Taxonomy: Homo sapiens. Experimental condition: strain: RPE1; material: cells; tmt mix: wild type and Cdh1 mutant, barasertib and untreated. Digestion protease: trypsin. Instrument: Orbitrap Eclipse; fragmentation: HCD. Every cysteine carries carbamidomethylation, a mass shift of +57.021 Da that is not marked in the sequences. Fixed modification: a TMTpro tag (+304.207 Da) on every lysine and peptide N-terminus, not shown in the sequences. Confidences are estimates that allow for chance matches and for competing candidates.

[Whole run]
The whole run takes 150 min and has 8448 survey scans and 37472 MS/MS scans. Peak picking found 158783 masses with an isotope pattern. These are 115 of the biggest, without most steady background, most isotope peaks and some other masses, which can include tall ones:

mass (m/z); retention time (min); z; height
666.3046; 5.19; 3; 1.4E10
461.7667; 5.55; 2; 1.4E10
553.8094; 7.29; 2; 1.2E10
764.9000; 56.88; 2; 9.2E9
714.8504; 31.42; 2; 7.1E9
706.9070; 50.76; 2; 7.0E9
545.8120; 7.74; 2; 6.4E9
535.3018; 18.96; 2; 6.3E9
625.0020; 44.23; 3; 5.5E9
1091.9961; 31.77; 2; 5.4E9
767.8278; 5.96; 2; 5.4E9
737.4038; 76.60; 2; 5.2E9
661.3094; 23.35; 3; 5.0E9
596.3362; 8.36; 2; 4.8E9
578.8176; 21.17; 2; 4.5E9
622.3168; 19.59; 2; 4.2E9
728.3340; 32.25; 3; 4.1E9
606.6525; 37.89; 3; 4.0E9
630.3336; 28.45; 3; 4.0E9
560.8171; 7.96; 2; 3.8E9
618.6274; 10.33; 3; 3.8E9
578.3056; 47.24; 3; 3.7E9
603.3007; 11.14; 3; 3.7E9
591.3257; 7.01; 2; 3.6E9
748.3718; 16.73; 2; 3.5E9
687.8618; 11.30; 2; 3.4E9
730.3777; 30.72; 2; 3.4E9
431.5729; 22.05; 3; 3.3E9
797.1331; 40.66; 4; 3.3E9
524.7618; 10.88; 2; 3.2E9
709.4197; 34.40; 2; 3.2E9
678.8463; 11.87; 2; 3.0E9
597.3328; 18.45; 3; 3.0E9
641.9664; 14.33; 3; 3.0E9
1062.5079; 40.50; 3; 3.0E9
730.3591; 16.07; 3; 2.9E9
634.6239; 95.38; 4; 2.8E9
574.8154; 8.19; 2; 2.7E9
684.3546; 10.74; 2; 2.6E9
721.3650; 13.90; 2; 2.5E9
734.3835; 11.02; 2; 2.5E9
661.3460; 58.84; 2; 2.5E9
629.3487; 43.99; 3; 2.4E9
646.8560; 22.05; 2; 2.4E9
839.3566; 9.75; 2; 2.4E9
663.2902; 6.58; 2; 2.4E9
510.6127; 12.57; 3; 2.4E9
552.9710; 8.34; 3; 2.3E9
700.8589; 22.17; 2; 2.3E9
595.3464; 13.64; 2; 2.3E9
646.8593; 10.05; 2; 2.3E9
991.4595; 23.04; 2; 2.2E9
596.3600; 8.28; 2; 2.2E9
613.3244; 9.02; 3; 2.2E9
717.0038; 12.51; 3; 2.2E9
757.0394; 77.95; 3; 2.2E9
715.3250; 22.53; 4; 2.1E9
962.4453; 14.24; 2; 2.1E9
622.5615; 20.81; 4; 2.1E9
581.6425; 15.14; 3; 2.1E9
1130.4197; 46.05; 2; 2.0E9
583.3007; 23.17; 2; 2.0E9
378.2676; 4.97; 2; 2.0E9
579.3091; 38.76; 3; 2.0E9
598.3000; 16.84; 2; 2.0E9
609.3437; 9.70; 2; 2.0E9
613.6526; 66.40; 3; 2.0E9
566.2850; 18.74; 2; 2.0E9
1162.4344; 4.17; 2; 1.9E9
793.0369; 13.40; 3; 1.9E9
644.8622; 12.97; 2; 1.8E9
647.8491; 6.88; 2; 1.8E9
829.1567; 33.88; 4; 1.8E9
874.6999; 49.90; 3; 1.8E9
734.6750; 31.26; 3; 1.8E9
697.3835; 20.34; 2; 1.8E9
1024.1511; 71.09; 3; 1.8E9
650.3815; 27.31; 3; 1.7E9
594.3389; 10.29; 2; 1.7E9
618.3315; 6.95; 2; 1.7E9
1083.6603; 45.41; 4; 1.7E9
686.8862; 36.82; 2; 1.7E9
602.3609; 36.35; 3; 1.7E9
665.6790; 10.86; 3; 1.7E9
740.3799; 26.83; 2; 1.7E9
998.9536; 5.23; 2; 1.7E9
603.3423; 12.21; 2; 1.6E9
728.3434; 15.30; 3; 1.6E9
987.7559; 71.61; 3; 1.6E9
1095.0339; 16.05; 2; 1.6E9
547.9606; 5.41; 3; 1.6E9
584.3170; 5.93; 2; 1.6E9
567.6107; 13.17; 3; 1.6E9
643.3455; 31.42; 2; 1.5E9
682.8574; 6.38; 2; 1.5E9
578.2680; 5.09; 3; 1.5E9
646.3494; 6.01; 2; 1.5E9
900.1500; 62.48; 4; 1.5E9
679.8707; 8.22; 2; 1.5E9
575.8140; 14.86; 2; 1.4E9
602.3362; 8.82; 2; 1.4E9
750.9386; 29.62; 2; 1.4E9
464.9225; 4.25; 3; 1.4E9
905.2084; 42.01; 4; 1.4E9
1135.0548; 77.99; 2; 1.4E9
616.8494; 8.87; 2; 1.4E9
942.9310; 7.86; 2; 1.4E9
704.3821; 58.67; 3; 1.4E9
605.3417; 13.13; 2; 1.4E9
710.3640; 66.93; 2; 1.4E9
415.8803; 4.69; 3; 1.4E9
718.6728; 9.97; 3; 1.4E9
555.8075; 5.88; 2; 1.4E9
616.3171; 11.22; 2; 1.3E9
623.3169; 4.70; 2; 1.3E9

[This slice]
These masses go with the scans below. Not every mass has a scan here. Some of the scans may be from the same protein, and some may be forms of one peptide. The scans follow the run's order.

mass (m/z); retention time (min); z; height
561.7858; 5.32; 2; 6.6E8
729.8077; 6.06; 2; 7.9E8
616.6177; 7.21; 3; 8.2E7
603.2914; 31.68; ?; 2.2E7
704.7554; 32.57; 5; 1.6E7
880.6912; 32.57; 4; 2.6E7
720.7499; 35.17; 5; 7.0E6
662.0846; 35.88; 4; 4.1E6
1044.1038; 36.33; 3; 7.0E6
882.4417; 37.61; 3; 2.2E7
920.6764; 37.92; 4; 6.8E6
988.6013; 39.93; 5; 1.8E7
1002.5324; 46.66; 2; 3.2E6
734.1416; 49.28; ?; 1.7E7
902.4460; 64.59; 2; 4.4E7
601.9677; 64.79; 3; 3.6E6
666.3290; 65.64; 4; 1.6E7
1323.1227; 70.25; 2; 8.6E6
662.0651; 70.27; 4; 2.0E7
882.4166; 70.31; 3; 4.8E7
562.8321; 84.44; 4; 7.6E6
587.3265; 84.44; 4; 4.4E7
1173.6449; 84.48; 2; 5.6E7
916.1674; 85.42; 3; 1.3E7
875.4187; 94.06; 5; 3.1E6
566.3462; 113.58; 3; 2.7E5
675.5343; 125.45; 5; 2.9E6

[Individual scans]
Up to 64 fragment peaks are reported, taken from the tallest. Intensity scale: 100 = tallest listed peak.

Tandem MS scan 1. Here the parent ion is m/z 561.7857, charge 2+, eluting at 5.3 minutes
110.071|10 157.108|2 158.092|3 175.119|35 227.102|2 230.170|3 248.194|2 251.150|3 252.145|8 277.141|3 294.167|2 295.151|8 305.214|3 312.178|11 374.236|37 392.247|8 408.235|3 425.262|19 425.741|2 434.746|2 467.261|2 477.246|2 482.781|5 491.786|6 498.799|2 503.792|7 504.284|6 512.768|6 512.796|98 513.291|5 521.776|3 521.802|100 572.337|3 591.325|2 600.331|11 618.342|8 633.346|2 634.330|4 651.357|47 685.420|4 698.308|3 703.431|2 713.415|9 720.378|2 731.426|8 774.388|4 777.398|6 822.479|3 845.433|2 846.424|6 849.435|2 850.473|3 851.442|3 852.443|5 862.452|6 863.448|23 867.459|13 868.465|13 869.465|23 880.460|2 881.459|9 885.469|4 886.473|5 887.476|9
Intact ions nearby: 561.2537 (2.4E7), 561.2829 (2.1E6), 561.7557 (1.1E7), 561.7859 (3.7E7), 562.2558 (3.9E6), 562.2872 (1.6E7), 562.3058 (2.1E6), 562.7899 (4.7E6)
Ion assignments: -
Assignment: no reliable match

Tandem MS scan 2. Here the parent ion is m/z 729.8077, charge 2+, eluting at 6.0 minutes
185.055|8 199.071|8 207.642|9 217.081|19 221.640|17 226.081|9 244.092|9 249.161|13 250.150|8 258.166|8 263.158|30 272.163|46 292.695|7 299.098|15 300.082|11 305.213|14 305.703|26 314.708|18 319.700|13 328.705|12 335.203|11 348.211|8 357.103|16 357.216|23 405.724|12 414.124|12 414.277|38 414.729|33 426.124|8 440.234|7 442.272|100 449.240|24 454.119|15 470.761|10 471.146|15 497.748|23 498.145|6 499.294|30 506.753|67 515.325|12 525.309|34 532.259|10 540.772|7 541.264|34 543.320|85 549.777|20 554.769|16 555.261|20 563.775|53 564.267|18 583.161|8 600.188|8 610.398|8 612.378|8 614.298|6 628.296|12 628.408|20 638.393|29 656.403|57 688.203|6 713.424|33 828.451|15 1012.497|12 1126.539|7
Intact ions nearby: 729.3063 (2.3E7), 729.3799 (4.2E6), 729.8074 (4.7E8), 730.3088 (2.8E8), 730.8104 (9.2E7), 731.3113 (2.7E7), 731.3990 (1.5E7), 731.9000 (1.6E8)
Ion assignments: 442.272 b1+, 543.320 b2+, 656.403 b3+, 713.424 b4+, 828.451 b5+, 414.729 b5++, 217.081 y2-H2O+, 525.309 b2-H2O+, 638.393 b3-H2O+, 405.724 b5-H2O++, 449.240 b6-H3PO4++, 1012.497 b7-H3PO4+, 506.753 b7-H3PO4++, 1126.539 b8-H3PO4+, 563.775 b8-H3PO4++, 628.296 b9-H3PO4++, 414.277 a1+, 515.325 a2+, 628.408 a3+, 226.081 internal NE-H2O, 244.092 internal NE, 305.213 whole tag
Assignment: HTLGDS(ph)DNES, confident, 99%
Protein: Ferritin heavy chain (FTH1, P02794)

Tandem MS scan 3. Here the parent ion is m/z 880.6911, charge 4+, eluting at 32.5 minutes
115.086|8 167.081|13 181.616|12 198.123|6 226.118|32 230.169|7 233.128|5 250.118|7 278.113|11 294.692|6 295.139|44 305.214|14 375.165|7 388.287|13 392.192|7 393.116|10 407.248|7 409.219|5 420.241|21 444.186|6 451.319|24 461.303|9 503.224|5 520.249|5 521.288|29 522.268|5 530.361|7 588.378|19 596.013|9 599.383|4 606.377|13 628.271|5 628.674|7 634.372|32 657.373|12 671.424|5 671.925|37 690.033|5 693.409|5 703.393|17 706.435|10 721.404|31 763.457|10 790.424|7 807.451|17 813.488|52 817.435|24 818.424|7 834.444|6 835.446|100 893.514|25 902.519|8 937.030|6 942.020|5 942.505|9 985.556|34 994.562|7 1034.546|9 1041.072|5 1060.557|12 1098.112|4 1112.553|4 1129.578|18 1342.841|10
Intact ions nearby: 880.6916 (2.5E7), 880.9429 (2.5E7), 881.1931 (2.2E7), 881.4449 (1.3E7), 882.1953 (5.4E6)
Ion assignments: 451.319 y1+, 588.378 y2+, 294.692 y2++, 813.488 y4+, 407.248 y4++, 1342.841 y6+, 671.925 y6++, 942.505 y10++, 628.674 y10+++, 1034.546 y12++, 690.033 y12+++, 420.241 b1+, 521.288 b2+, 634.372 b3+, 721.404 b4+, 835.446 b5+, 1060.557 b7+, 706.435 y7-H3PO4++, 763.457 y8-H3PO4++, 893.514 y10-H3PO4++, 937.030 y11-H3PO4++, 985.556 y12-H3PO4++, 1098.112 y14-H3PO4++, 703.393 b4-H2O+, 817.435 b5-H2O+, 818.424 b5-NH3+, 1129.578 b8-H3PO4+, 606.377 a3+, 693.409 a4+, 807.451 a5+, 198.123 internal PQ-CO, 226.118 internal PQ, 250.118 internal YN-CO, 278.113 internal YN, 375.165 internal PYN, 393.116 internal PQS(ph), 530.361 internal PK, 305.214 whole tag
Assignment: DTLSNPQS(ph)PQPSPYNS(ph)PKPQHK, confident, 98%
Protein: E3 ubiquitin-protein ligase NEDD4-like (NEDD4L, Q96PU5)

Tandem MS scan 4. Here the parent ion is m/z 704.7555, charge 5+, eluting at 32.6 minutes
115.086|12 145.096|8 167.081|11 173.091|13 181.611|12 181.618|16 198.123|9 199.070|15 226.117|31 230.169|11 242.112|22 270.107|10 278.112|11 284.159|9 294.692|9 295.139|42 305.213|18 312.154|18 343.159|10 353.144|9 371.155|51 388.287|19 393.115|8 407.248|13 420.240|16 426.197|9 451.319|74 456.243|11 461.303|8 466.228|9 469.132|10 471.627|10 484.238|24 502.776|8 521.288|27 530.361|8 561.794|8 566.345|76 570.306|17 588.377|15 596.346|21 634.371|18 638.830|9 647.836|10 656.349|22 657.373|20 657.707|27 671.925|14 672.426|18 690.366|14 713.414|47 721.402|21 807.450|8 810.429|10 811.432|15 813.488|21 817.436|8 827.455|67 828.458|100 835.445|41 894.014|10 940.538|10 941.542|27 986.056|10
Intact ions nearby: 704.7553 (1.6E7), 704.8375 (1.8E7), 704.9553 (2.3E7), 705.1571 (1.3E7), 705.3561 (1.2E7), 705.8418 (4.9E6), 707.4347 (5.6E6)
Ion assignments: 451.319 y1+, 588.377 y2+, 294.692 y2++, 813.488 y4+, 407.248 y4++, 671.925 y6++, 420.240 b1+, 521.288 b2+, 634.371 b3+, 721.402 b4+, 835.445 b5+, 894.014 y10-NH3++, 817.436 b5-H2O+, 807.450 a5+, 393.115 internal PQS(ph), 305.213 whole tag, 672.426 y6++ isotope
Assignment: DTLSNPQS(ph)PQPS(ph)PYNSPKPQHK, unlikely, 35%; DTLSNPQS(ph)PQPSPYNS(ph)PKPQHK, unlikely, 25%; DTLSNPQSPQPS(ph)PYNS(ph)PKPQHK, unlikely, 15%; DTLSNPQS(ph)PQPSPY(ph)NSPKPQHK, unlikely, 5%
Protein: E3 ubiquitin-protein ligase NEDD4-like (NEDD4L, Q96PU5)

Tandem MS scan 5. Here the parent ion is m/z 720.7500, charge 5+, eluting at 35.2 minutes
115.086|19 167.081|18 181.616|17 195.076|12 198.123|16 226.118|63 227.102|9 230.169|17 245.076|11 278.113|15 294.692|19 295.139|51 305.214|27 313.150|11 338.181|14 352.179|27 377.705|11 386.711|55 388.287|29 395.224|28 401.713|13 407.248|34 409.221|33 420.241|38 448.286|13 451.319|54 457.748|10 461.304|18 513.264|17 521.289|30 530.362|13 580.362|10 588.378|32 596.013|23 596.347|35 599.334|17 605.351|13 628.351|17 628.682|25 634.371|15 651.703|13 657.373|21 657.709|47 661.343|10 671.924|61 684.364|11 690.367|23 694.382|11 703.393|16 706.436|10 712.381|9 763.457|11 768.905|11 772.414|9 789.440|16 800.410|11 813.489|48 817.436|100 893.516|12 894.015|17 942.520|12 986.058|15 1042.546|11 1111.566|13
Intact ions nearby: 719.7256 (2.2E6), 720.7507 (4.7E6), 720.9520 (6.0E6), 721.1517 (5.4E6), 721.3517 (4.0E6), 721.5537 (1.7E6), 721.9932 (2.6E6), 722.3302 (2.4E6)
Ion assignments: 451.319 y1+, 588.378 y2+, 294.692 y2++, 813.489 y4+, 407.248 y4++, 671.924 y6++, 448.286 y6+++, 420.241 b1+, 521.289 b2+, 634.371 b3+, 706.436 y7-H3PO4++, 763.457 y8-H3PO4++, 893.516 y10-H3PO4++, 703.393 b4-H3PO4+, 817.436 b5-H3PO4+, 1042.546 b7-H3PO4+, 295.139 internal QPS-H2O, 313.150 internal QPS, 305.214 whole tag, 894.015 y10-H3PO4++ isotope
Assignment: DTLS(ph)NPQS(ph)PQPSPYNS(ph)PKPQHK, possible, 50%; DTLS(ph)NPQSPQPS(ph)PYNS(ph)PKPQHK, possible, 45%
Protein: E3 ubiquitin-protein ligase NEDD4-like (NEDD4L, Q96PU5)

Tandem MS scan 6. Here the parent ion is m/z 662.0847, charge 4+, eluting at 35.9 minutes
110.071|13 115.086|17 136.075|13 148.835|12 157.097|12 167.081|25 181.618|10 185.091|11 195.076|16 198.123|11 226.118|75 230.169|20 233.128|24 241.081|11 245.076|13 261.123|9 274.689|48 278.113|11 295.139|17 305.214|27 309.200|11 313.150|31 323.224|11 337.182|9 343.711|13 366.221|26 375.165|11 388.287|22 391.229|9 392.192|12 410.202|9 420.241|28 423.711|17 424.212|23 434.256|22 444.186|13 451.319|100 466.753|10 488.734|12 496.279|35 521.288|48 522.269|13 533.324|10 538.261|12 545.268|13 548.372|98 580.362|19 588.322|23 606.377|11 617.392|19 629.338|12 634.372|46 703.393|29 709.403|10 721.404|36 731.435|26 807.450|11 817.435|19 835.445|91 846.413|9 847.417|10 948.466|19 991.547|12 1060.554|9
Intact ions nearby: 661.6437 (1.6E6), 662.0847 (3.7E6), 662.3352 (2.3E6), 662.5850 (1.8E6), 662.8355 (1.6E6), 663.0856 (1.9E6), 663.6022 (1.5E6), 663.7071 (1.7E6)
Relative to scan 3, this peptide measures about 874.43 Da lighter. The peaks in common include that scan's b1+, b2+, b3+, b4+, b5+, b7+ and y1+.
Ion assignments: 451.319 y1+, 548.372 y2+, 274.689 y2++, 545.268 y6++, 420.241 b1+, 521.288 b2+, 634.372 b3+, 721.404 b4+, 835.445 b5+, 1060.554 b7+, 617.392 y3-H3PO4+, 309.200 y3-H3PO4++, 731.435 y4-H3PO4+, 366.221 y4-H3PO4++, 991.547 y6-H3PO4+, 496.279 y6-H3PO4++, 588.322 y8-H3PO4++, 703.393 b4-H2O+, 817.435 b5-H2O+, 606.377 a3+, 807.450 a5+, 157.097 internal SP-CO, 167.081 internal SP-H2O, 185.091 internal SP, 198.123 internal PQ-CO, 226.118 internal PQ, 233.128 internal PY-CO, 261.123 internal PY, 278.113 internal YN, 295.139 internal PQS-H2O, 313.150 internal PQS, 375.165 internal PYN, 410.202 internal PQSP, 538.261 internal PQSPQ, 136.075 immonium Y, 305.214 whole tag
Assignment: DTLSNPQSPQPSPYNS(ph)PK, confident, 99%
Protein: E3 ubiquitin-protein ligase NEDD4-like (NEDD4L, Q96PU5)

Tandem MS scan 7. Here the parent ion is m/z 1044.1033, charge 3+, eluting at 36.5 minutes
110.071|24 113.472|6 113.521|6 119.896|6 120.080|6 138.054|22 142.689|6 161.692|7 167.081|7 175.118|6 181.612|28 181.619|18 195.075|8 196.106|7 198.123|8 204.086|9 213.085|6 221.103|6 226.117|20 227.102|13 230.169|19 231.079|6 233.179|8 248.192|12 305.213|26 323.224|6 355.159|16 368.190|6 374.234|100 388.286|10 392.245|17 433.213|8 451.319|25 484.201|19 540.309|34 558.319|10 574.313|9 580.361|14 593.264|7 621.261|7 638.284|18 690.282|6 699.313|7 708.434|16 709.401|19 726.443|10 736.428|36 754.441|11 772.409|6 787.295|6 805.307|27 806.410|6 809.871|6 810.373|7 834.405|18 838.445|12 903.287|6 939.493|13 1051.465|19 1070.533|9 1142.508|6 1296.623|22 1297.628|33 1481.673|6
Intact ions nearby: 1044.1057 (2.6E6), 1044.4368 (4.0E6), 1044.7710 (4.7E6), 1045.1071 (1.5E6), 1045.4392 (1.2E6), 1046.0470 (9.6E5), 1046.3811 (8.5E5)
Ion assignments: 451.319 y1+, 580.361 y2+, 709.401 y3+, 838.445 y4+, 939.493 y5+, 1070.533 y6+, 1296.623 y8+, 638.284 b3-H3PO4+, 834.405 b5-H3PO4+, 110.071 immonium H, 305.213 whole tag, 1297.628 y8+ isotope
Assignment: S(ph)PS(ph)PVPQEEHS(ph)DPEMTEEEK, unlikely, 30%
Protein: Arginine/serine-rich protein PNISR (PNISR, Q8TF01), if the peptide is right

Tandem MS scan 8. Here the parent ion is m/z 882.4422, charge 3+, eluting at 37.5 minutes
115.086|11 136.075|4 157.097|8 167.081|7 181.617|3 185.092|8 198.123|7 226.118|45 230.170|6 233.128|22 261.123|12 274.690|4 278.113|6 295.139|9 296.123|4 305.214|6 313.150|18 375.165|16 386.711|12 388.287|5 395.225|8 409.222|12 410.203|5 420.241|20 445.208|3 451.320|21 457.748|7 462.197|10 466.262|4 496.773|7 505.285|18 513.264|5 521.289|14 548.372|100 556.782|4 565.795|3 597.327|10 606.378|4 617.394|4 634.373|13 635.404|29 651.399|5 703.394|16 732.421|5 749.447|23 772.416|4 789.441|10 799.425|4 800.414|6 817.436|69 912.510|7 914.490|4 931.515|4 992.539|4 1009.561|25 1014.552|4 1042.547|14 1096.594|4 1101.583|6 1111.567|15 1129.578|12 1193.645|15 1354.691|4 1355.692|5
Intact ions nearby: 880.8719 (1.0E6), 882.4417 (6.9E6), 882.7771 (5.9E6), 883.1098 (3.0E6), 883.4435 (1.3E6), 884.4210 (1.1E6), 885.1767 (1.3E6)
Same neutral mass as scan 6, in a different charge state, but 2 min later. A modification may sit on another residue here, which would move the fragments between the two sites. Recurring here: that scan's b1+, b2+, b3+, y1+, y2+ and y2++.
Ion assignments: 451.320 y1+, 548.372 y2+, 274.690 y2++, 635.404 y3+, 749.447 y4+, 912.510 y5+, 1009.561 y6+, 505.285 y6++, 1096.594 y7+, 1193.645 y8+, 597.327 y8++, 817.436 y12++, 420.241 b1+, 521.289 b2+, 634.373 b3+, 617.394 y3-H2O+, 732.421 y4-NH3+, 992.539 y6-NH3+, 496.773 y6-NH3++, 703.394 b4-H3PO4+, 914.490 b6-H3PO4+, 1042.547 b7-H3PO4+, 1129.578 b8-H3PO4+, 1354.691 b10-H3PO4+, 606.378 a3+, 157.097 internal SP-CO, 167.081 internal SP-H2O, 185.092 internal SP, 198.123 internal PQ-CO, 226.118 internal PQ, 233.128 internal PY-CO, 261.123 internal PY, 278.113 internal YN, 295.139 internal PQS-H2O, 313.150 internal PQS, 375.165 internal PYN, 410.203 internal PQSP, 445.208 internal PSPY, 462.197 internal SPYN, 136.075 immonium Y, 305.214 whole tag, 1355.692 b10-H3PO4+ isotope
Assignment: DTLS(ph)NPQSPQPSPYNSPK, probable, 95%
Protein: E3 ubiquitin-protein ligase NEDD4-like (NEDD4L, Q96PU5)

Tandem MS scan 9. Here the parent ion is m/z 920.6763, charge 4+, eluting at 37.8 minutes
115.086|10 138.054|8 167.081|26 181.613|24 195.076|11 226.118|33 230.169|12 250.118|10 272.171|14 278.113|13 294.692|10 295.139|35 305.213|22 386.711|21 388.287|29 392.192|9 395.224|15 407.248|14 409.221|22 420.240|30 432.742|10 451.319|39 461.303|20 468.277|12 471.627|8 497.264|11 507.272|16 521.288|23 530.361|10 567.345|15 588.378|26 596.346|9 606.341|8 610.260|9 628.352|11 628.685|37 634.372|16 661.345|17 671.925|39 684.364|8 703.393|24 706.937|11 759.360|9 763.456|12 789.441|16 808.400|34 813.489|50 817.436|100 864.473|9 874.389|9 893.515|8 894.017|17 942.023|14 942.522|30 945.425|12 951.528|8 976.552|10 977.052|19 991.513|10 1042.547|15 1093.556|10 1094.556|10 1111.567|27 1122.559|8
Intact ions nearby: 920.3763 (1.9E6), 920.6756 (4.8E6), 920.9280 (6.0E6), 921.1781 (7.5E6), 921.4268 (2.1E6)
Compared with scan 3, this peptide measures about 159.94 Da heavier. Shared peaks include scan 3's b2+, b3+, y1+, y2+, y2++, y4+, y4++ and y6++.
Ion assignments: 451.319 y1+, 588.378 y2+, 294.692 y2++, 813.489 y4+, 407.248 y4++, 671.925 y6++, 420.240 b1+, 521.288 b2+, 634.372 b3+, 763.456 y8-H3PO4++, 893.515 y10-H3PO4++, 703.393 b4-H3PO4+, 817.436 b5-H3PO4+, 1042.547 b7-H3PO4+, 305.213 whole tag, 894.017 y10-H3PO4++ isotope
Assignment: DTLS(ph)NPQS(ph)PQPS(ph)PYNS(ph)PKPQHK, probable, 95%
Protein: E3 ubiquitin-protein ligase NEDD4-like (NEDD4L, Q96PU5)

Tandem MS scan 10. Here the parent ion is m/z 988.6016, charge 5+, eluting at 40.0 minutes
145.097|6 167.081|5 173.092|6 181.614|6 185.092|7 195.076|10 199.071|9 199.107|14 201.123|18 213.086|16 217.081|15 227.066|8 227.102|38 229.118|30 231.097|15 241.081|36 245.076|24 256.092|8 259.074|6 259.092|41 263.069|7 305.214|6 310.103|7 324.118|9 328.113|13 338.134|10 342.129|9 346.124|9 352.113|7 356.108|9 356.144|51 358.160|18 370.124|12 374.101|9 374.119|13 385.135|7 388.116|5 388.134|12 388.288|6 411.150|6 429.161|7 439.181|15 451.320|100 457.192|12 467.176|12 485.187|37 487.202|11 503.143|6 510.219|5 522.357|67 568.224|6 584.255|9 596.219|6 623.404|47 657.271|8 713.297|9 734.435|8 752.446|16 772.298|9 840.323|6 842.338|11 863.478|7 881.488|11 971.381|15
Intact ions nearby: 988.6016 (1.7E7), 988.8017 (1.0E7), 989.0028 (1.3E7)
Ion assignments: -
Assignment: not identified

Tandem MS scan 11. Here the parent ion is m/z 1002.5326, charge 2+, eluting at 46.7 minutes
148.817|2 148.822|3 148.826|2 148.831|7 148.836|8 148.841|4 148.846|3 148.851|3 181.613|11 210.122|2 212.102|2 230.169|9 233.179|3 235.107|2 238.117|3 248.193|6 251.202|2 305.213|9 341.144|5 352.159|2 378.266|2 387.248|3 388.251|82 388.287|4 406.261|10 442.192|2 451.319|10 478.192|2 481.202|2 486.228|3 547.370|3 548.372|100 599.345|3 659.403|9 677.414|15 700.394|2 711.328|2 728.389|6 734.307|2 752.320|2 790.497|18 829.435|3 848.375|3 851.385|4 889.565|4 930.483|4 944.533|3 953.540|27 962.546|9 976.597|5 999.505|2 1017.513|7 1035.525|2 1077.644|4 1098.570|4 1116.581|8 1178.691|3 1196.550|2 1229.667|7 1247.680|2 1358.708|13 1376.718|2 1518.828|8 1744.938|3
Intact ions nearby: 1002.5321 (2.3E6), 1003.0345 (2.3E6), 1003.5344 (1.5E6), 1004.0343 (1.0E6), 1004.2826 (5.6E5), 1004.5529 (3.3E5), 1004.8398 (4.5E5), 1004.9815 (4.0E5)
Ion assignments: 451.319 y1+, 548.372 y2+, 677.414 y3+, 790.497 y4+, 889.565 y5+, 976.597 y6+, 1077.644 y7+, 1178.691 y8+, 1518.828 y11+, 486.228 b1+, 659.403 y3-H2O+, 599.345 b3-H3PO4+, 728.389 b4-H3PO4+, 829.435 b5-H3PO4+, 930.483 b6-H3PO4+, 1017.513 b7-H3PO4+, 1116.581 b8-H3PO4+, 1196.550 b8-H2O+, 1229.667 b9-H3PO4+, 1358.708 b10-H3PO4+, 953.540 parent-H3PO4++, 212.102 internal PN, 341.144 internal PNE, 442.192 internal PNET, 305.213 whole tag
Assignment: T(ph)PNETTSVLEPK, confident, 99%
Protein: Arginine/serine-rich protein PNISR (PNISR, Q8TF01)

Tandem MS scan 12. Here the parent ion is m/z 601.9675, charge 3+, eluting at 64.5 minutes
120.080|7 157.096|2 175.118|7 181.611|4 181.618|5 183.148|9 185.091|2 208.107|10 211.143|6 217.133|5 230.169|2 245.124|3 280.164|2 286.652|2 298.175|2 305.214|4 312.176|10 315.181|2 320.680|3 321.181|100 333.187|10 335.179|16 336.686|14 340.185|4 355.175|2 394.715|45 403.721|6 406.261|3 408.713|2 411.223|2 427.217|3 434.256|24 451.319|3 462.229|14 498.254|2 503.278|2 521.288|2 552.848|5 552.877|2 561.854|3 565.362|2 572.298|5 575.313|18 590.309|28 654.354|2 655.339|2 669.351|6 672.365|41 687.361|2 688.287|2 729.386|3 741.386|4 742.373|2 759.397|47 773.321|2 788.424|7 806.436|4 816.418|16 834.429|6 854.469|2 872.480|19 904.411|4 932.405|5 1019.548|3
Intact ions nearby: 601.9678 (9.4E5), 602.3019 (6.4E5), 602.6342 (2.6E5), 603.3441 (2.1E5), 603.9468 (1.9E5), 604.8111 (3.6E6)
Ion assignments: 175.118 y1+, 333.187 y3+, 462.229 y4+, 575.313 y5+, 672.365 y6+, 336.686 y6++, 759.397 y7+, 872.480 y8+, 1019.548 y9+, 434.256 b1+, 521.288 b2+, 688.287 b3+, 932.405 b5+, 245.124 y2-NH3+, 654.354 y6-H2O+, 655.339 y6-NH3+, 741.386 y7-H2O+, 742.373 y7-NH3+, 854.469 y8-H2O+, 503.278 b2-H2O+, 590.309 b3-H3PO4+, 687.361 b4-H3PO4+, 834.429 b5-H3PO4+, 406.261 a1+, 904.411 a5+, 157.096 internal SP-CO, 183.148 internal PL-CO, 185.091 internal SP, 211.143 internal PL, 280.164 internal LSP-H2O, 298.175 internal LSP, 340.185 internal PLE, 411.223 internal PLEA, 427.217 internal SPLE, 498.254 internal PLEAS, 120.080 immonium F, 305.214 whole tag
Assignment: ESS(ph)PFLSPLEASR, confident, 98%
Protein: Solute carrier family 12 member 4 (SLC12A4, Q9UP95)

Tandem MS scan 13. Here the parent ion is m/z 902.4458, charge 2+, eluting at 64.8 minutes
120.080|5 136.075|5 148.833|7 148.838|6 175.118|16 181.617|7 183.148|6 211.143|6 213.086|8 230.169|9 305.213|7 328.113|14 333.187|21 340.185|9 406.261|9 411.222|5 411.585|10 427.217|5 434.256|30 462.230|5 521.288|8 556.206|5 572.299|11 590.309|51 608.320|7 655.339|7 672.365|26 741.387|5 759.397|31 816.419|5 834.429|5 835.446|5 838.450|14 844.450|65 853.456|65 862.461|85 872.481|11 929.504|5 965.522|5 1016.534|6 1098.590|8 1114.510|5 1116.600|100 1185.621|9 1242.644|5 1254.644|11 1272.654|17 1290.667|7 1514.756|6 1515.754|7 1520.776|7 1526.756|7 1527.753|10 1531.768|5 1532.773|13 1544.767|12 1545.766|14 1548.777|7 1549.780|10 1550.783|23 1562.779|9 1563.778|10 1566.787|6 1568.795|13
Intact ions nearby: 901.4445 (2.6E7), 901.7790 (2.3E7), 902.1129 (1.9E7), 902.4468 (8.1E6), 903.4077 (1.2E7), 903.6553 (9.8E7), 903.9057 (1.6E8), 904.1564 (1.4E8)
Same neutral mass as scan 12, at another charge and at about the same time. Recurring here: that scan's b1+, b2+, y1+, y3+, y4+, y6+, y7+ and y8+.
Ion assignments: 175.118 y1+, 333.187 y3+, 462.230 y4+, 672.365 y6+, 759.397 y7+, 872.481 y8+, 1116.600 y10+, 434.256 b1+, 521.288 b2+, 655.339 y6-NH3+, 741.387 y7-H2O+, 1098.590 y10-H2O+, 1185.621 y11-H3PO4+, 1272.654 y12-H3PO4+, 590.309 b3-H3PO4+, 834.429 b5-H3PO4+, 1114.510 b7-H2O+, 406.261 a1+, 853.456 parent-H3PO4++, 183.148 internal PL-CO, 211.143 internal PL, 340.185 internal PLE, 411.222 internal PLEA, 427.217 internal SPLE, 120.080 immonium F, 305.213 whole tag
Assignment: ESS(ph)PFLSPLEASR, confident, 99%
Protein: Solute carrier family 12 member 4 (SLC12A4, Q9UP95)

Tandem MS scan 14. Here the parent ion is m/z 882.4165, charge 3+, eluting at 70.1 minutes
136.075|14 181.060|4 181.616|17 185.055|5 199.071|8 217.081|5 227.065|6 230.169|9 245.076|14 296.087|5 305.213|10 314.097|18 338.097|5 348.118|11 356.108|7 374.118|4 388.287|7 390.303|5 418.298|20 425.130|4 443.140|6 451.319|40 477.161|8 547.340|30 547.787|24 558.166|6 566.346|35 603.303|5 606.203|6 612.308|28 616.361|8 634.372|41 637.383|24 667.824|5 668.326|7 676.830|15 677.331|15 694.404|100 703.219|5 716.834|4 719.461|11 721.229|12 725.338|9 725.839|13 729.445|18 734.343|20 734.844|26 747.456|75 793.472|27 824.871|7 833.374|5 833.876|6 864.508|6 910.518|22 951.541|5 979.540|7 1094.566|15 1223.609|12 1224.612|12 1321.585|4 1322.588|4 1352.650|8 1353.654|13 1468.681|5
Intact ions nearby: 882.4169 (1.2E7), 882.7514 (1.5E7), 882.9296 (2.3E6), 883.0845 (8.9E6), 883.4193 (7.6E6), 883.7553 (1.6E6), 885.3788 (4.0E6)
Ion assignments: 451.319 y1+, 566.346 y2+, 637.383 y3+, 694.404 y4+, 793.472 y5+, 864.508 y6+, 951.541 y7+, 418.298 b1+, 547.340 b2+, 634.372 b3+, 747.456 b4+, 910.518 b5+, 1321.585 b8+, 616.361 b3-H2O+, 729.445 b4-H2O+, 979.540 b6-H3PO4+, 1094.566 b7-H3PO4+, 1223.609 b8-H3PO4+, 1352.650 b9-H3PO4+, 390.303 a1+, 719.461 a4+, 199.071 internal ES-H2O, 217.081 internal ES, 227.065 internal DE-H2O, 245.076 internal DE, 356.108 internal DEE-H2O, 374.118 internal DEE, 136.075 immonium Y, 305.213 whole tag, 1224.612 b8-H3PO4+ isotope, 1322.588 b8+ isotope, 1353.654 b9-H3PO4+ isotope
Assignment: LESLYS(ph)DEEDESAVGADK, confident, 99%
Protein: Solute carrier family 12 member 4 (SLC12A4, Q9UP95)

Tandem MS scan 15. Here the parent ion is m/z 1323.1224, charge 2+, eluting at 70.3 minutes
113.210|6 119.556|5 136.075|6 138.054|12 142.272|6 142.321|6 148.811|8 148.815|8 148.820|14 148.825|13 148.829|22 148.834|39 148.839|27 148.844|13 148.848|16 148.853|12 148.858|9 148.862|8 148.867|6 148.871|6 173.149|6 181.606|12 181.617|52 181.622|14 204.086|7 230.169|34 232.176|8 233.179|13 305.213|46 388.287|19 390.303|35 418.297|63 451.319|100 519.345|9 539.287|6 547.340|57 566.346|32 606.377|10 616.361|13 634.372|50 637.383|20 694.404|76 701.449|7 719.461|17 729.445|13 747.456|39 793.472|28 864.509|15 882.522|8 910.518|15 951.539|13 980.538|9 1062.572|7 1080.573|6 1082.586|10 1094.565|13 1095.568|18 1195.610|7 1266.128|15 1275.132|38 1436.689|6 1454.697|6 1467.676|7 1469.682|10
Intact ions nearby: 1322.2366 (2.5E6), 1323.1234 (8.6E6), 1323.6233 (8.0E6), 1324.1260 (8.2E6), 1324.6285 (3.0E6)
Same neutral mass as scan 14, at another charge and at about the same time. Recurring here: scan 14's b5+, y1+, y2+, y3+, y4+, y5+, y6+ and y7+.
Ion assignments: 451.319 y1+, 566.346 y2+, 637.383 y3+, 694.404 y4+, 793.472 y5+, 864.509 y6+, 951.539 y7+, 1080.573 y8+, 1195.610 y9+, 418.297 b1+, 547.340 b2+, 634.372 b3+, 747.456 b4+, 910.518 b5+, 1062.572 y8-H2O+, 616.361 b3-H2O+, 729.445 b4-H2O+, 1094.565 b7-H3PO4+, 1467.676 b10-H3PO4+, 390.303 a1+, 519.345 a2+, 606.377 a3+, 719.461 a4+, 882.522 a5+, 136.075 immonium Y, 305.213 whole tag, 1095.568 b7-H3PO4+ isotope
Assignment: LESLYS(ph)DEEDESAVGADK, confident, 99%
Protein: Solute carrier family 12 member 4 (SLC12A4, Q9UP95)

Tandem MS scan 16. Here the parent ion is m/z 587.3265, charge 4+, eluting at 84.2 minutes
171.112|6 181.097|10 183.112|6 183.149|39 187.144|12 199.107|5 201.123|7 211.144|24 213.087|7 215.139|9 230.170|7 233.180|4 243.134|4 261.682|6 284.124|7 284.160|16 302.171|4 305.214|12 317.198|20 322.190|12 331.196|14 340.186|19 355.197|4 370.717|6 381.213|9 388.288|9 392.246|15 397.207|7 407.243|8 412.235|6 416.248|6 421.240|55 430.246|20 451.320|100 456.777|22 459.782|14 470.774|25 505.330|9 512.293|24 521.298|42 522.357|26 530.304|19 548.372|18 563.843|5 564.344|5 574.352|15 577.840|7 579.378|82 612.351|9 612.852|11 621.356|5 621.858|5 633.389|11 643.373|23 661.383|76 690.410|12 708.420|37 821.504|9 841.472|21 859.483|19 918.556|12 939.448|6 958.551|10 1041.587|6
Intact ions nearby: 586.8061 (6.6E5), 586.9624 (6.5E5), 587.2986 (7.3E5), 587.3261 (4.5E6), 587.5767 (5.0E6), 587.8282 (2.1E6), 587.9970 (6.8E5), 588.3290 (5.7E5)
Ion assignments: 451.320 y1+, 522.357 y2+, 261.682 y2++, 579.378 y3+, 708.420 y4+, 821.504 y5+, 918.556 y6+, 459.782 y6++, 392.246 b1+, 505.330 b2+, 690.410 y4-H2O+, 530.304 y8-NH3++, 574.352 b3-H2O+, 661.383 b4-H3PO4+, 859.483 b6-H3PO4+, 939.448 b6-H2O+, 958.551 b7-H3PO4+, 171.112 internal PT-CO, 181.097 internal PT-H2O, 183.112 internal LS-H2O, 183.149 internal PL-CO, 187.144 internal TL-CO, 199.107 internal PT, 201.123 internal LS, 211.144 internal PL, 215.139 internal TL, 243.134 internal LE, 284.160 internal TVT-H2O, 302.171 internal TVT, 340.186 internal PLE, 397.207 internal PLEG, 305.214 whole tag
Assignment: SLSS(ph)PTVTLSAPLEGAK, possible, 50%; SLS(ph)SPTVTLSAPLEGAK, possible, 45%
Protein: E3 ubiquitin-protein ligase NEDD4-like (NEDD4L, Q96PU5)

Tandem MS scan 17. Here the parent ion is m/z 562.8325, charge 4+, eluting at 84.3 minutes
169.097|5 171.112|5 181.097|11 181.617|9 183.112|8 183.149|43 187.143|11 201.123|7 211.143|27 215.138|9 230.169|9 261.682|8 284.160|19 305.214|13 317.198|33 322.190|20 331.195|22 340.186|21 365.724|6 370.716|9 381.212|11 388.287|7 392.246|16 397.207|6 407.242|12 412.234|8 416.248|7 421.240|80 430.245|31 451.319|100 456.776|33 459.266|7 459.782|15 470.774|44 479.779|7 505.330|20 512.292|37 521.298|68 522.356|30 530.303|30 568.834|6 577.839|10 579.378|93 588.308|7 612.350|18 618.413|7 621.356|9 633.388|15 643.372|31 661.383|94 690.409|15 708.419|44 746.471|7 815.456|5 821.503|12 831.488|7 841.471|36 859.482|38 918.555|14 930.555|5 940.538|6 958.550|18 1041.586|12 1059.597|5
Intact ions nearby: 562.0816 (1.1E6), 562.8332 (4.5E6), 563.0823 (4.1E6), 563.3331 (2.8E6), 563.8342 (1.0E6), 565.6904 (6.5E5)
Ion assignments: 451.319 y1+, 522.356 y2+, 261.682 y2++, 579.378 y3+, 708.419 y4+, 821.503 y5+, 918.555 y6+, 459.782 y6++, 392.246 b1+, 505.330 b2+, 661.383 b4+, 859.482 b6+, 958.550 b7+, 1059.597 b8+, 690.409 y4-H2O+, 530.303 y8-NH3++, 643.372 b4-H2O+, 841.471 b6-H2O+, 940.538 b7-H2O+, 1041.586 b8-H2O+, 633.388 a4+, 831.488 a6+, 930.555 a7+, 169.097 internal AP, 183.112 internal LS(-h2o), 183.149 internal PL-CO, 187.143 internal TL-CO, 201.123 internal TV, 211.143 internal PL, 215.138 internal TL, 340.186 internal PLE, 397.207 internal PLEG, 305.214 whole tag
Assignment: SLS(-h2o)SPTVTLSAPLEGAK, possible, 45%; SLSS(-h2o)PTVTLSAPLEGAK, possible, 45%
Protein: E3 ubiquitin-protein ligase NEDD4-like (NEDD4L, Q96PU5)

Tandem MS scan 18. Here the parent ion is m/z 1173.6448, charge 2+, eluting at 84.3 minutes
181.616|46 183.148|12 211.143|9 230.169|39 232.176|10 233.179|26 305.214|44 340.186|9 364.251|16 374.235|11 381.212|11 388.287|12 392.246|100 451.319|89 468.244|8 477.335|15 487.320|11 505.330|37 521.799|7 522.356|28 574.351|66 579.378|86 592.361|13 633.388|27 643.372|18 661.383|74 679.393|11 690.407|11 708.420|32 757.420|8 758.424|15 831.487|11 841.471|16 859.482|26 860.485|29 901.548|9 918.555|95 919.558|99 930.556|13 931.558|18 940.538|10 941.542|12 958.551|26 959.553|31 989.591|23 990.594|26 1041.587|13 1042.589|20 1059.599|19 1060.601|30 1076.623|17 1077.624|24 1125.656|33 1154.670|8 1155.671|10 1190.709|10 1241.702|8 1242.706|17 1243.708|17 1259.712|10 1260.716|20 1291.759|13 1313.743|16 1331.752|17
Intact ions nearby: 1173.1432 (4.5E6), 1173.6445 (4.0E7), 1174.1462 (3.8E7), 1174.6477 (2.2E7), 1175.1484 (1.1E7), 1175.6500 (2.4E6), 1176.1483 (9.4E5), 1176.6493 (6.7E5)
Ion assignments: 451.319 y1+, 522.356 y2+, 579.378 y3+, 708.420 y4+, 918.555 y6+, 989.591 y7+, 1076.623 y8+, 392.246 b1+, 505.330 b2+, 592.361 b3+, 679.393 b4+, 690.407 y4-H2O+, 487.320 b2-H2O+, 574.351 b3-H2O+, 661.383 b4-H2O+, 859.482 b6-H3PO4+, 958.551 b7-H3PO4+, 1059.599 b8-H3PO4+, 1259.712 b10-H3PO4+, 364.251 a1+, 477.335 a2+, 183.148 internal PL-CO, 211.143 internal PL, 340.186 internal PLE, 468.244 internal PLEGA, 305.214 whole tag, 860.485 b6-H3PO4+ isotope, 919.558 y6+ isotope, 959.553 b7-H3PO4+ isotope, 990.594 y7+ isotope
Assignment: SLSSPT(ph)VTLSAPLEGAK, possible, 55%; SLSS(ph)PTVTLSAPLEGAK, unlikely, 20%; SLSSPTVT(ph)LSAPLEGAK, unlikely, 15%; SLSSPTVTLS(ph)APLEGAK, unlikely, 5%
Protein: E3 ubiquitin-protein ligase NEDD4-like (NEDD4L, Q96PU5)

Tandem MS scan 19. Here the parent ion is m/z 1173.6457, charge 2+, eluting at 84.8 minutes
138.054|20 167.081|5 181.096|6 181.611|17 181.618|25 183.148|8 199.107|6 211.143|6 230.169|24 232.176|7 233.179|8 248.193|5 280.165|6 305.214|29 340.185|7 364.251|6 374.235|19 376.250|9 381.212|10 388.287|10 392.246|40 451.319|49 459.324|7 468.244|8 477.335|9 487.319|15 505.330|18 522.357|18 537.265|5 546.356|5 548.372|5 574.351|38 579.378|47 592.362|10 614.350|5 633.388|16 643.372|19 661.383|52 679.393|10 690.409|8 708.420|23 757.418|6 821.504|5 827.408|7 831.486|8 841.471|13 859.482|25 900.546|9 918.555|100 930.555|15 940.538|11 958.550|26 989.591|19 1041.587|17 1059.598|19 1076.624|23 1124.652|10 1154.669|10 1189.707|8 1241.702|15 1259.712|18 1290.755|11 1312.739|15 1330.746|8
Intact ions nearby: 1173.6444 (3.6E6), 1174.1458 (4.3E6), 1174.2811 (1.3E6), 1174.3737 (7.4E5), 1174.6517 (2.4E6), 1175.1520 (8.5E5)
Ion assignments: 451.319 y1+, 522.357 y2+, 579.378 y3+, 708.420 y4+, 821.504 y5+, 918.555 y6+, 989.591 y7+, 1076.624 y8+, 1189.707 y9+, 1290.755 y10+, 392.246 b1+, 505.330 b2+, 592.362 b3+, 679.393 b4+, 690.409 y4-H2O+, 900.546 y6-H2O+, 487.319 b2-H2O+, 574.351 b3-H2O+, 661.383 b4-H2O+, 859.482 b6-H3PO4+, 958.550 b7-H3PO4+, 1059.598 b8-H3PO4+, 1259.712 b10-H3PO4+, 1330.746 b11-H3PO4+, 364.251 a1+, 477.335 a2+, 1124.652 parent-H3PO4++, 183.148 internal PL-CO, 211.143 internal PL, 340.185 internal PLE, 468.244 internal PLEGA, 305.214 whole tag
Assignment: SLSSPT(ph)VTLSAPLEGAK, possible, 60%; SLSS(ph)PTVTLSAPLEGAK, unlikely, 35%
Protein: E3 ubiquitin-protein ligase NEDD4-like (NEDD4L, Q96PU5)

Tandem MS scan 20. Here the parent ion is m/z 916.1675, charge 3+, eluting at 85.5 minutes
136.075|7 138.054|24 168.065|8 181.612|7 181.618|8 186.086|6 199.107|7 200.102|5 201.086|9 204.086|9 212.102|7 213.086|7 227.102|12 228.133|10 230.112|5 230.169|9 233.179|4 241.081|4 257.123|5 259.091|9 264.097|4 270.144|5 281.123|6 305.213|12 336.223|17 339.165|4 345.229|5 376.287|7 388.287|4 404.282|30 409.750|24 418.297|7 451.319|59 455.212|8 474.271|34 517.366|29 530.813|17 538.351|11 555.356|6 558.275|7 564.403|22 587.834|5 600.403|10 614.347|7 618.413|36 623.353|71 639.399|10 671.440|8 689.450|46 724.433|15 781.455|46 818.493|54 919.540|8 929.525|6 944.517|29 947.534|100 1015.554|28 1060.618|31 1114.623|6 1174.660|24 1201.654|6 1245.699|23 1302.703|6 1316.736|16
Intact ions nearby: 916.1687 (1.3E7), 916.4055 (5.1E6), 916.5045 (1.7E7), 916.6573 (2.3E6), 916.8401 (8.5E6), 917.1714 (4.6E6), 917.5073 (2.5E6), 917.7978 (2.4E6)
Ion assignments: 451.319 y1+, 564.403 y2+, 724.433 y3+, 781.455 y4+, 944.517 y5+, 1015.554 y6+, 1114.623 y7+, 1201.654 y8+, 1302.703 y9+, 404.282 b1+, 517.366 b2+, 618.413 b3+, 689.450 b4+, 818.493 b5+, 947.534 b6+, 1060.618 b7+, 1174.660 b8+, 1245.699 b9+, 1316.736 b10+, 600.403 b3-H2O+, 671.440 b4-H2O+, 929.525 b6-H2O+, 376.287 a1+, 919.540 a6+, 186.086 internal NA, 200.102 internal AQ, 201.086 internal AE, 212.102 internal QT-H2O, 228.133 internal LN, 230.112 internal QT, 241.081 internal EE-H2O, 257.123 internal NAA, 259.091 internal EE, 136.075 immonium Y, 305.213 whole tag
Assignment: VLTAEELNAAQTSVAYGCIK, confident, 99%
Protein: Arginine--tRNA ligase, cytoplasmic (RARS1, P54136)

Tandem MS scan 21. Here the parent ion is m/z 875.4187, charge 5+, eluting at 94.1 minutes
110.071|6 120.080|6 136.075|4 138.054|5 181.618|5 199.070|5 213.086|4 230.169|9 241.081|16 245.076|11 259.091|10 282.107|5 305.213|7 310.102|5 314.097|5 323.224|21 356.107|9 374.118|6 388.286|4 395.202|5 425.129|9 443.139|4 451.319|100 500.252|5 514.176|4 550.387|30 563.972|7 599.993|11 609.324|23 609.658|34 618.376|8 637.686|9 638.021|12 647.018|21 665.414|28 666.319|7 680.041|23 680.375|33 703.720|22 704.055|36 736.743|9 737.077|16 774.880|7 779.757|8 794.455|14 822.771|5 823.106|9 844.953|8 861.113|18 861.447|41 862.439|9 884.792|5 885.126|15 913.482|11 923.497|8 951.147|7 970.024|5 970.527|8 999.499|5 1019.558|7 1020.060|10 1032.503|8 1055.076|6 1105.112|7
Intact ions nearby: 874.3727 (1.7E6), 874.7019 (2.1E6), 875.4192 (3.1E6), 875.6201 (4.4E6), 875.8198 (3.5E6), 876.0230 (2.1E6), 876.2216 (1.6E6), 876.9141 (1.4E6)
Ion assignments: -
Assignment: no confident match

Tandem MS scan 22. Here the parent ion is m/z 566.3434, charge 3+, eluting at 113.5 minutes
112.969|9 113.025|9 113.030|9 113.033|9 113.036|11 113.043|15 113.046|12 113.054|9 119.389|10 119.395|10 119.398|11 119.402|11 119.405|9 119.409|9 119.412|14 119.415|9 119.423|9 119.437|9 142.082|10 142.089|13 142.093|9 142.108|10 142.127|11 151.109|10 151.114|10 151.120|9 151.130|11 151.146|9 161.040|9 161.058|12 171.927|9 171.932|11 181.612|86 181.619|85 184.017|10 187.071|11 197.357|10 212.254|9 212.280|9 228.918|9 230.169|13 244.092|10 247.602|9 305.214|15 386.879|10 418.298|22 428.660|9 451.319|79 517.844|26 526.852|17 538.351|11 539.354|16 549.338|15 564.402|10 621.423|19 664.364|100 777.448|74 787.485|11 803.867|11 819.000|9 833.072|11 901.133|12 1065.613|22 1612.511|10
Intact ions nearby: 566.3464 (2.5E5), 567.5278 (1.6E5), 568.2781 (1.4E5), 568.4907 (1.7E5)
Ion assignments: 451.319 y1+, 564.402 y2+, 621.423 y3+, 418.298 b1+, 549.338 b2+, 664.364 b3+, 777.448 b4+, 244.092 internal GEG, 305.214 whole tag
Assignment: LMDLLGEGLK, probable, 95%
Protein: Arginine--tRNA ligase, cytoplasmic (RARS1, P54136)

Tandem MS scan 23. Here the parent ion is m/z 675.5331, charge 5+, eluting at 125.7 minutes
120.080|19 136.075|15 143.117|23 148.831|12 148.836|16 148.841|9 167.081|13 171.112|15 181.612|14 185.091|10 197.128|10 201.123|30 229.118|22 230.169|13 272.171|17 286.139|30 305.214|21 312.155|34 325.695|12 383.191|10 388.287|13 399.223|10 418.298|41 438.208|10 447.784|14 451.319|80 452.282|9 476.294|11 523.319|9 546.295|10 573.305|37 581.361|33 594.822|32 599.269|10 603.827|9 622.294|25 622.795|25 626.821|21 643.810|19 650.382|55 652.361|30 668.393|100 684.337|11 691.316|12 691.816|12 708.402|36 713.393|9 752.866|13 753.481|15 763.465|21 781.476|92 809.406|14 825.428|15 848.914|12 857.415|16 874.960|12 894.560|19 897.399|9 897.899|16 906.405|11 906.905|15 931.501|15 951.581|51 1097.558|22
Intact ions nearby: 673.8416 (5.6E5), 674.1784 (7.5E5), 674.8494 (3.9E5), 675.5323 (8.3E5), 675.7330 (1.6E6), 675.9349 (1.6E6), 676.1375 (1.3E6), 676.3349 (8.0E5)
Ion assignments: 451.319 y1+, 708.402 y3+, 438.208 y4++, 622.294 y7++, 418.298 b1+, 581.361 b2+, 668.393 b3+, 781.476 b4+, 894.560 b5+, 951.581 b6+, 573.305 y7-H3PO4++, 906.405 y13-H3PO4++, 650.382 b3-H2O+, 763.465 b4-H2O+, 753.481 a4+, 143.117 internal LG-CO, 167.081 internal PS-H2O, 171.112 internal LG, 185.091 internal PS, 201.123 internal SL, 229.118 internal ID, 286.139 internal GID, 399.223 internal LGID, 136.075 immonium Y, 305.214 whole tag, 622.795 y7++ isotope, 906.905 y13-H3PO4++ isotope
Assignment: LYSLLGIDLTAPSNNSS(ph)PRDS(ph)PCK, likely, 80%
Protein: Protein strawberry notch homolog 1 (SBNO1, A3KN83), if the peptide is right

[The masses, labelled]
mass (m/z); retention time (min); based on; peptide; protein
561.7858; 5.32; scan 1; unlabelled; -
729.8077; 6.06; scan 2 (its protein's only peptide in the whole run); HTLGDS(ph)DNES; FTH1 (rests on one peptide)
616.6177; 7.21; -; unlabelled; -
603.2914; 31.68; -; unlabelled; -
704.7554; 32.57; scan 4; DTLSNPQS(ph)PQPS(ph)PYNSPKPQHK (site uncertain); NEDD4L
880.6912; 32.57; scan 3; DTLSNPQS(ph)PQPSPYNS(ph)PKPQHK; NEDD4L
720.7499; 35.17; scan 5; DTLS(ph)NPQS(ph)PQPSPYNS(ph)PKPQHK (site uncertain); NEDD4L
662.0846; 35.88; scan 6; DTLSNPQSPQPSPYNS(ph)PK; NEDD4L
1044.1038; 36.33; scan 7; S(ph)PS(ph)PVPQEEHS(ph)DPEMTEEEK (only a guess); PNISR, if the peptide is right
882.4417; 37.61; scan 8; DTLS(ph)NPQSPQPSPYNSPK; NEDD4L
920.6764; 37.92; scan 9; DTLS(ph)NPQS(ph)PQPS(ph)PYNS(ph)PKPQHK; NEDD4L
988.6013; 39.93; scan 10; unlabelled; -
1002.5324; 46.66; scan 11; T(ph)PNETTSVLEPK; PNISR
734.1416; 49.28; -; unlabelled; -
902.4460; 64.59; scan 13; ESS(ph)PFLSPLEASR; SLC12A4
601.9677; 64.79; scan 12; ESS(ph)PFLSPLEASR; SLC12A4
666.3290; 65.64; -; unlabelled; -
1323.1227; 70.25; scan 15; LESLYS(ph)DEEDESAVGADK; SLC12A4
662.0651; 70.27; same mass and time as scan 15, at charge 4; LESLYS(ph)DEEDESAVGADK; SLC12A4
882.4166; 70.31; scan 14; LESLYS(ph)DEEDESAVGADK; SLC12A4
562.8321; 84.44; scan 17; SLS(-h2o)SPTVTLSAPLEGAK (site uncertain); NEDD4L
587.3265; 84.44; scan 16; SLSS(ph)PTVTLSAPLEGAK (site uncertain); NEDD4L
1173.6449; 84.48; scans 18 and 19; SLSSPT(ph)VTLSAPLEGAK (site uncertain); NEDD4L
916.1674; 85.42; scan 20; VLTAEELNAAQTSVAYGCIK; RARS1
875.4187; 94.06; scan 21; unlabelled; -
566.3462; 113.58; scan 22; LMDLLGEGLK; RARS1
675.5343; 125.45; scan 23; LYSLLGIDLTAPSNNSS(ph)PRDS(ph)PCK (uncertain); SBNO1, if the peptide is right

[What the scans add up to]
- Scans 3, 4, 5, 6, 8, 9, 16, 17, 18 and 19: 3 peptides of E3 ubiquitin-protein ligase NEDD4-like (NEDD4L, Q96PU5). These scans cover residues 446-462 and 472-493 of its 975 residues.
- Scans 12, 13, 14 and 15: 2 peptides of Solute carrier family 12 member 4 (SLC12A4, Q9UP95). These scans cover residues 45-57 and 962-979 of its 1085 residues.
- Scans 20 and 22: 2 peptides of Arginine--tRNA ligase, cytoplasmic (RARS1, P54136). These scans cover residues 462-471 and 485-504 of its 660 residues.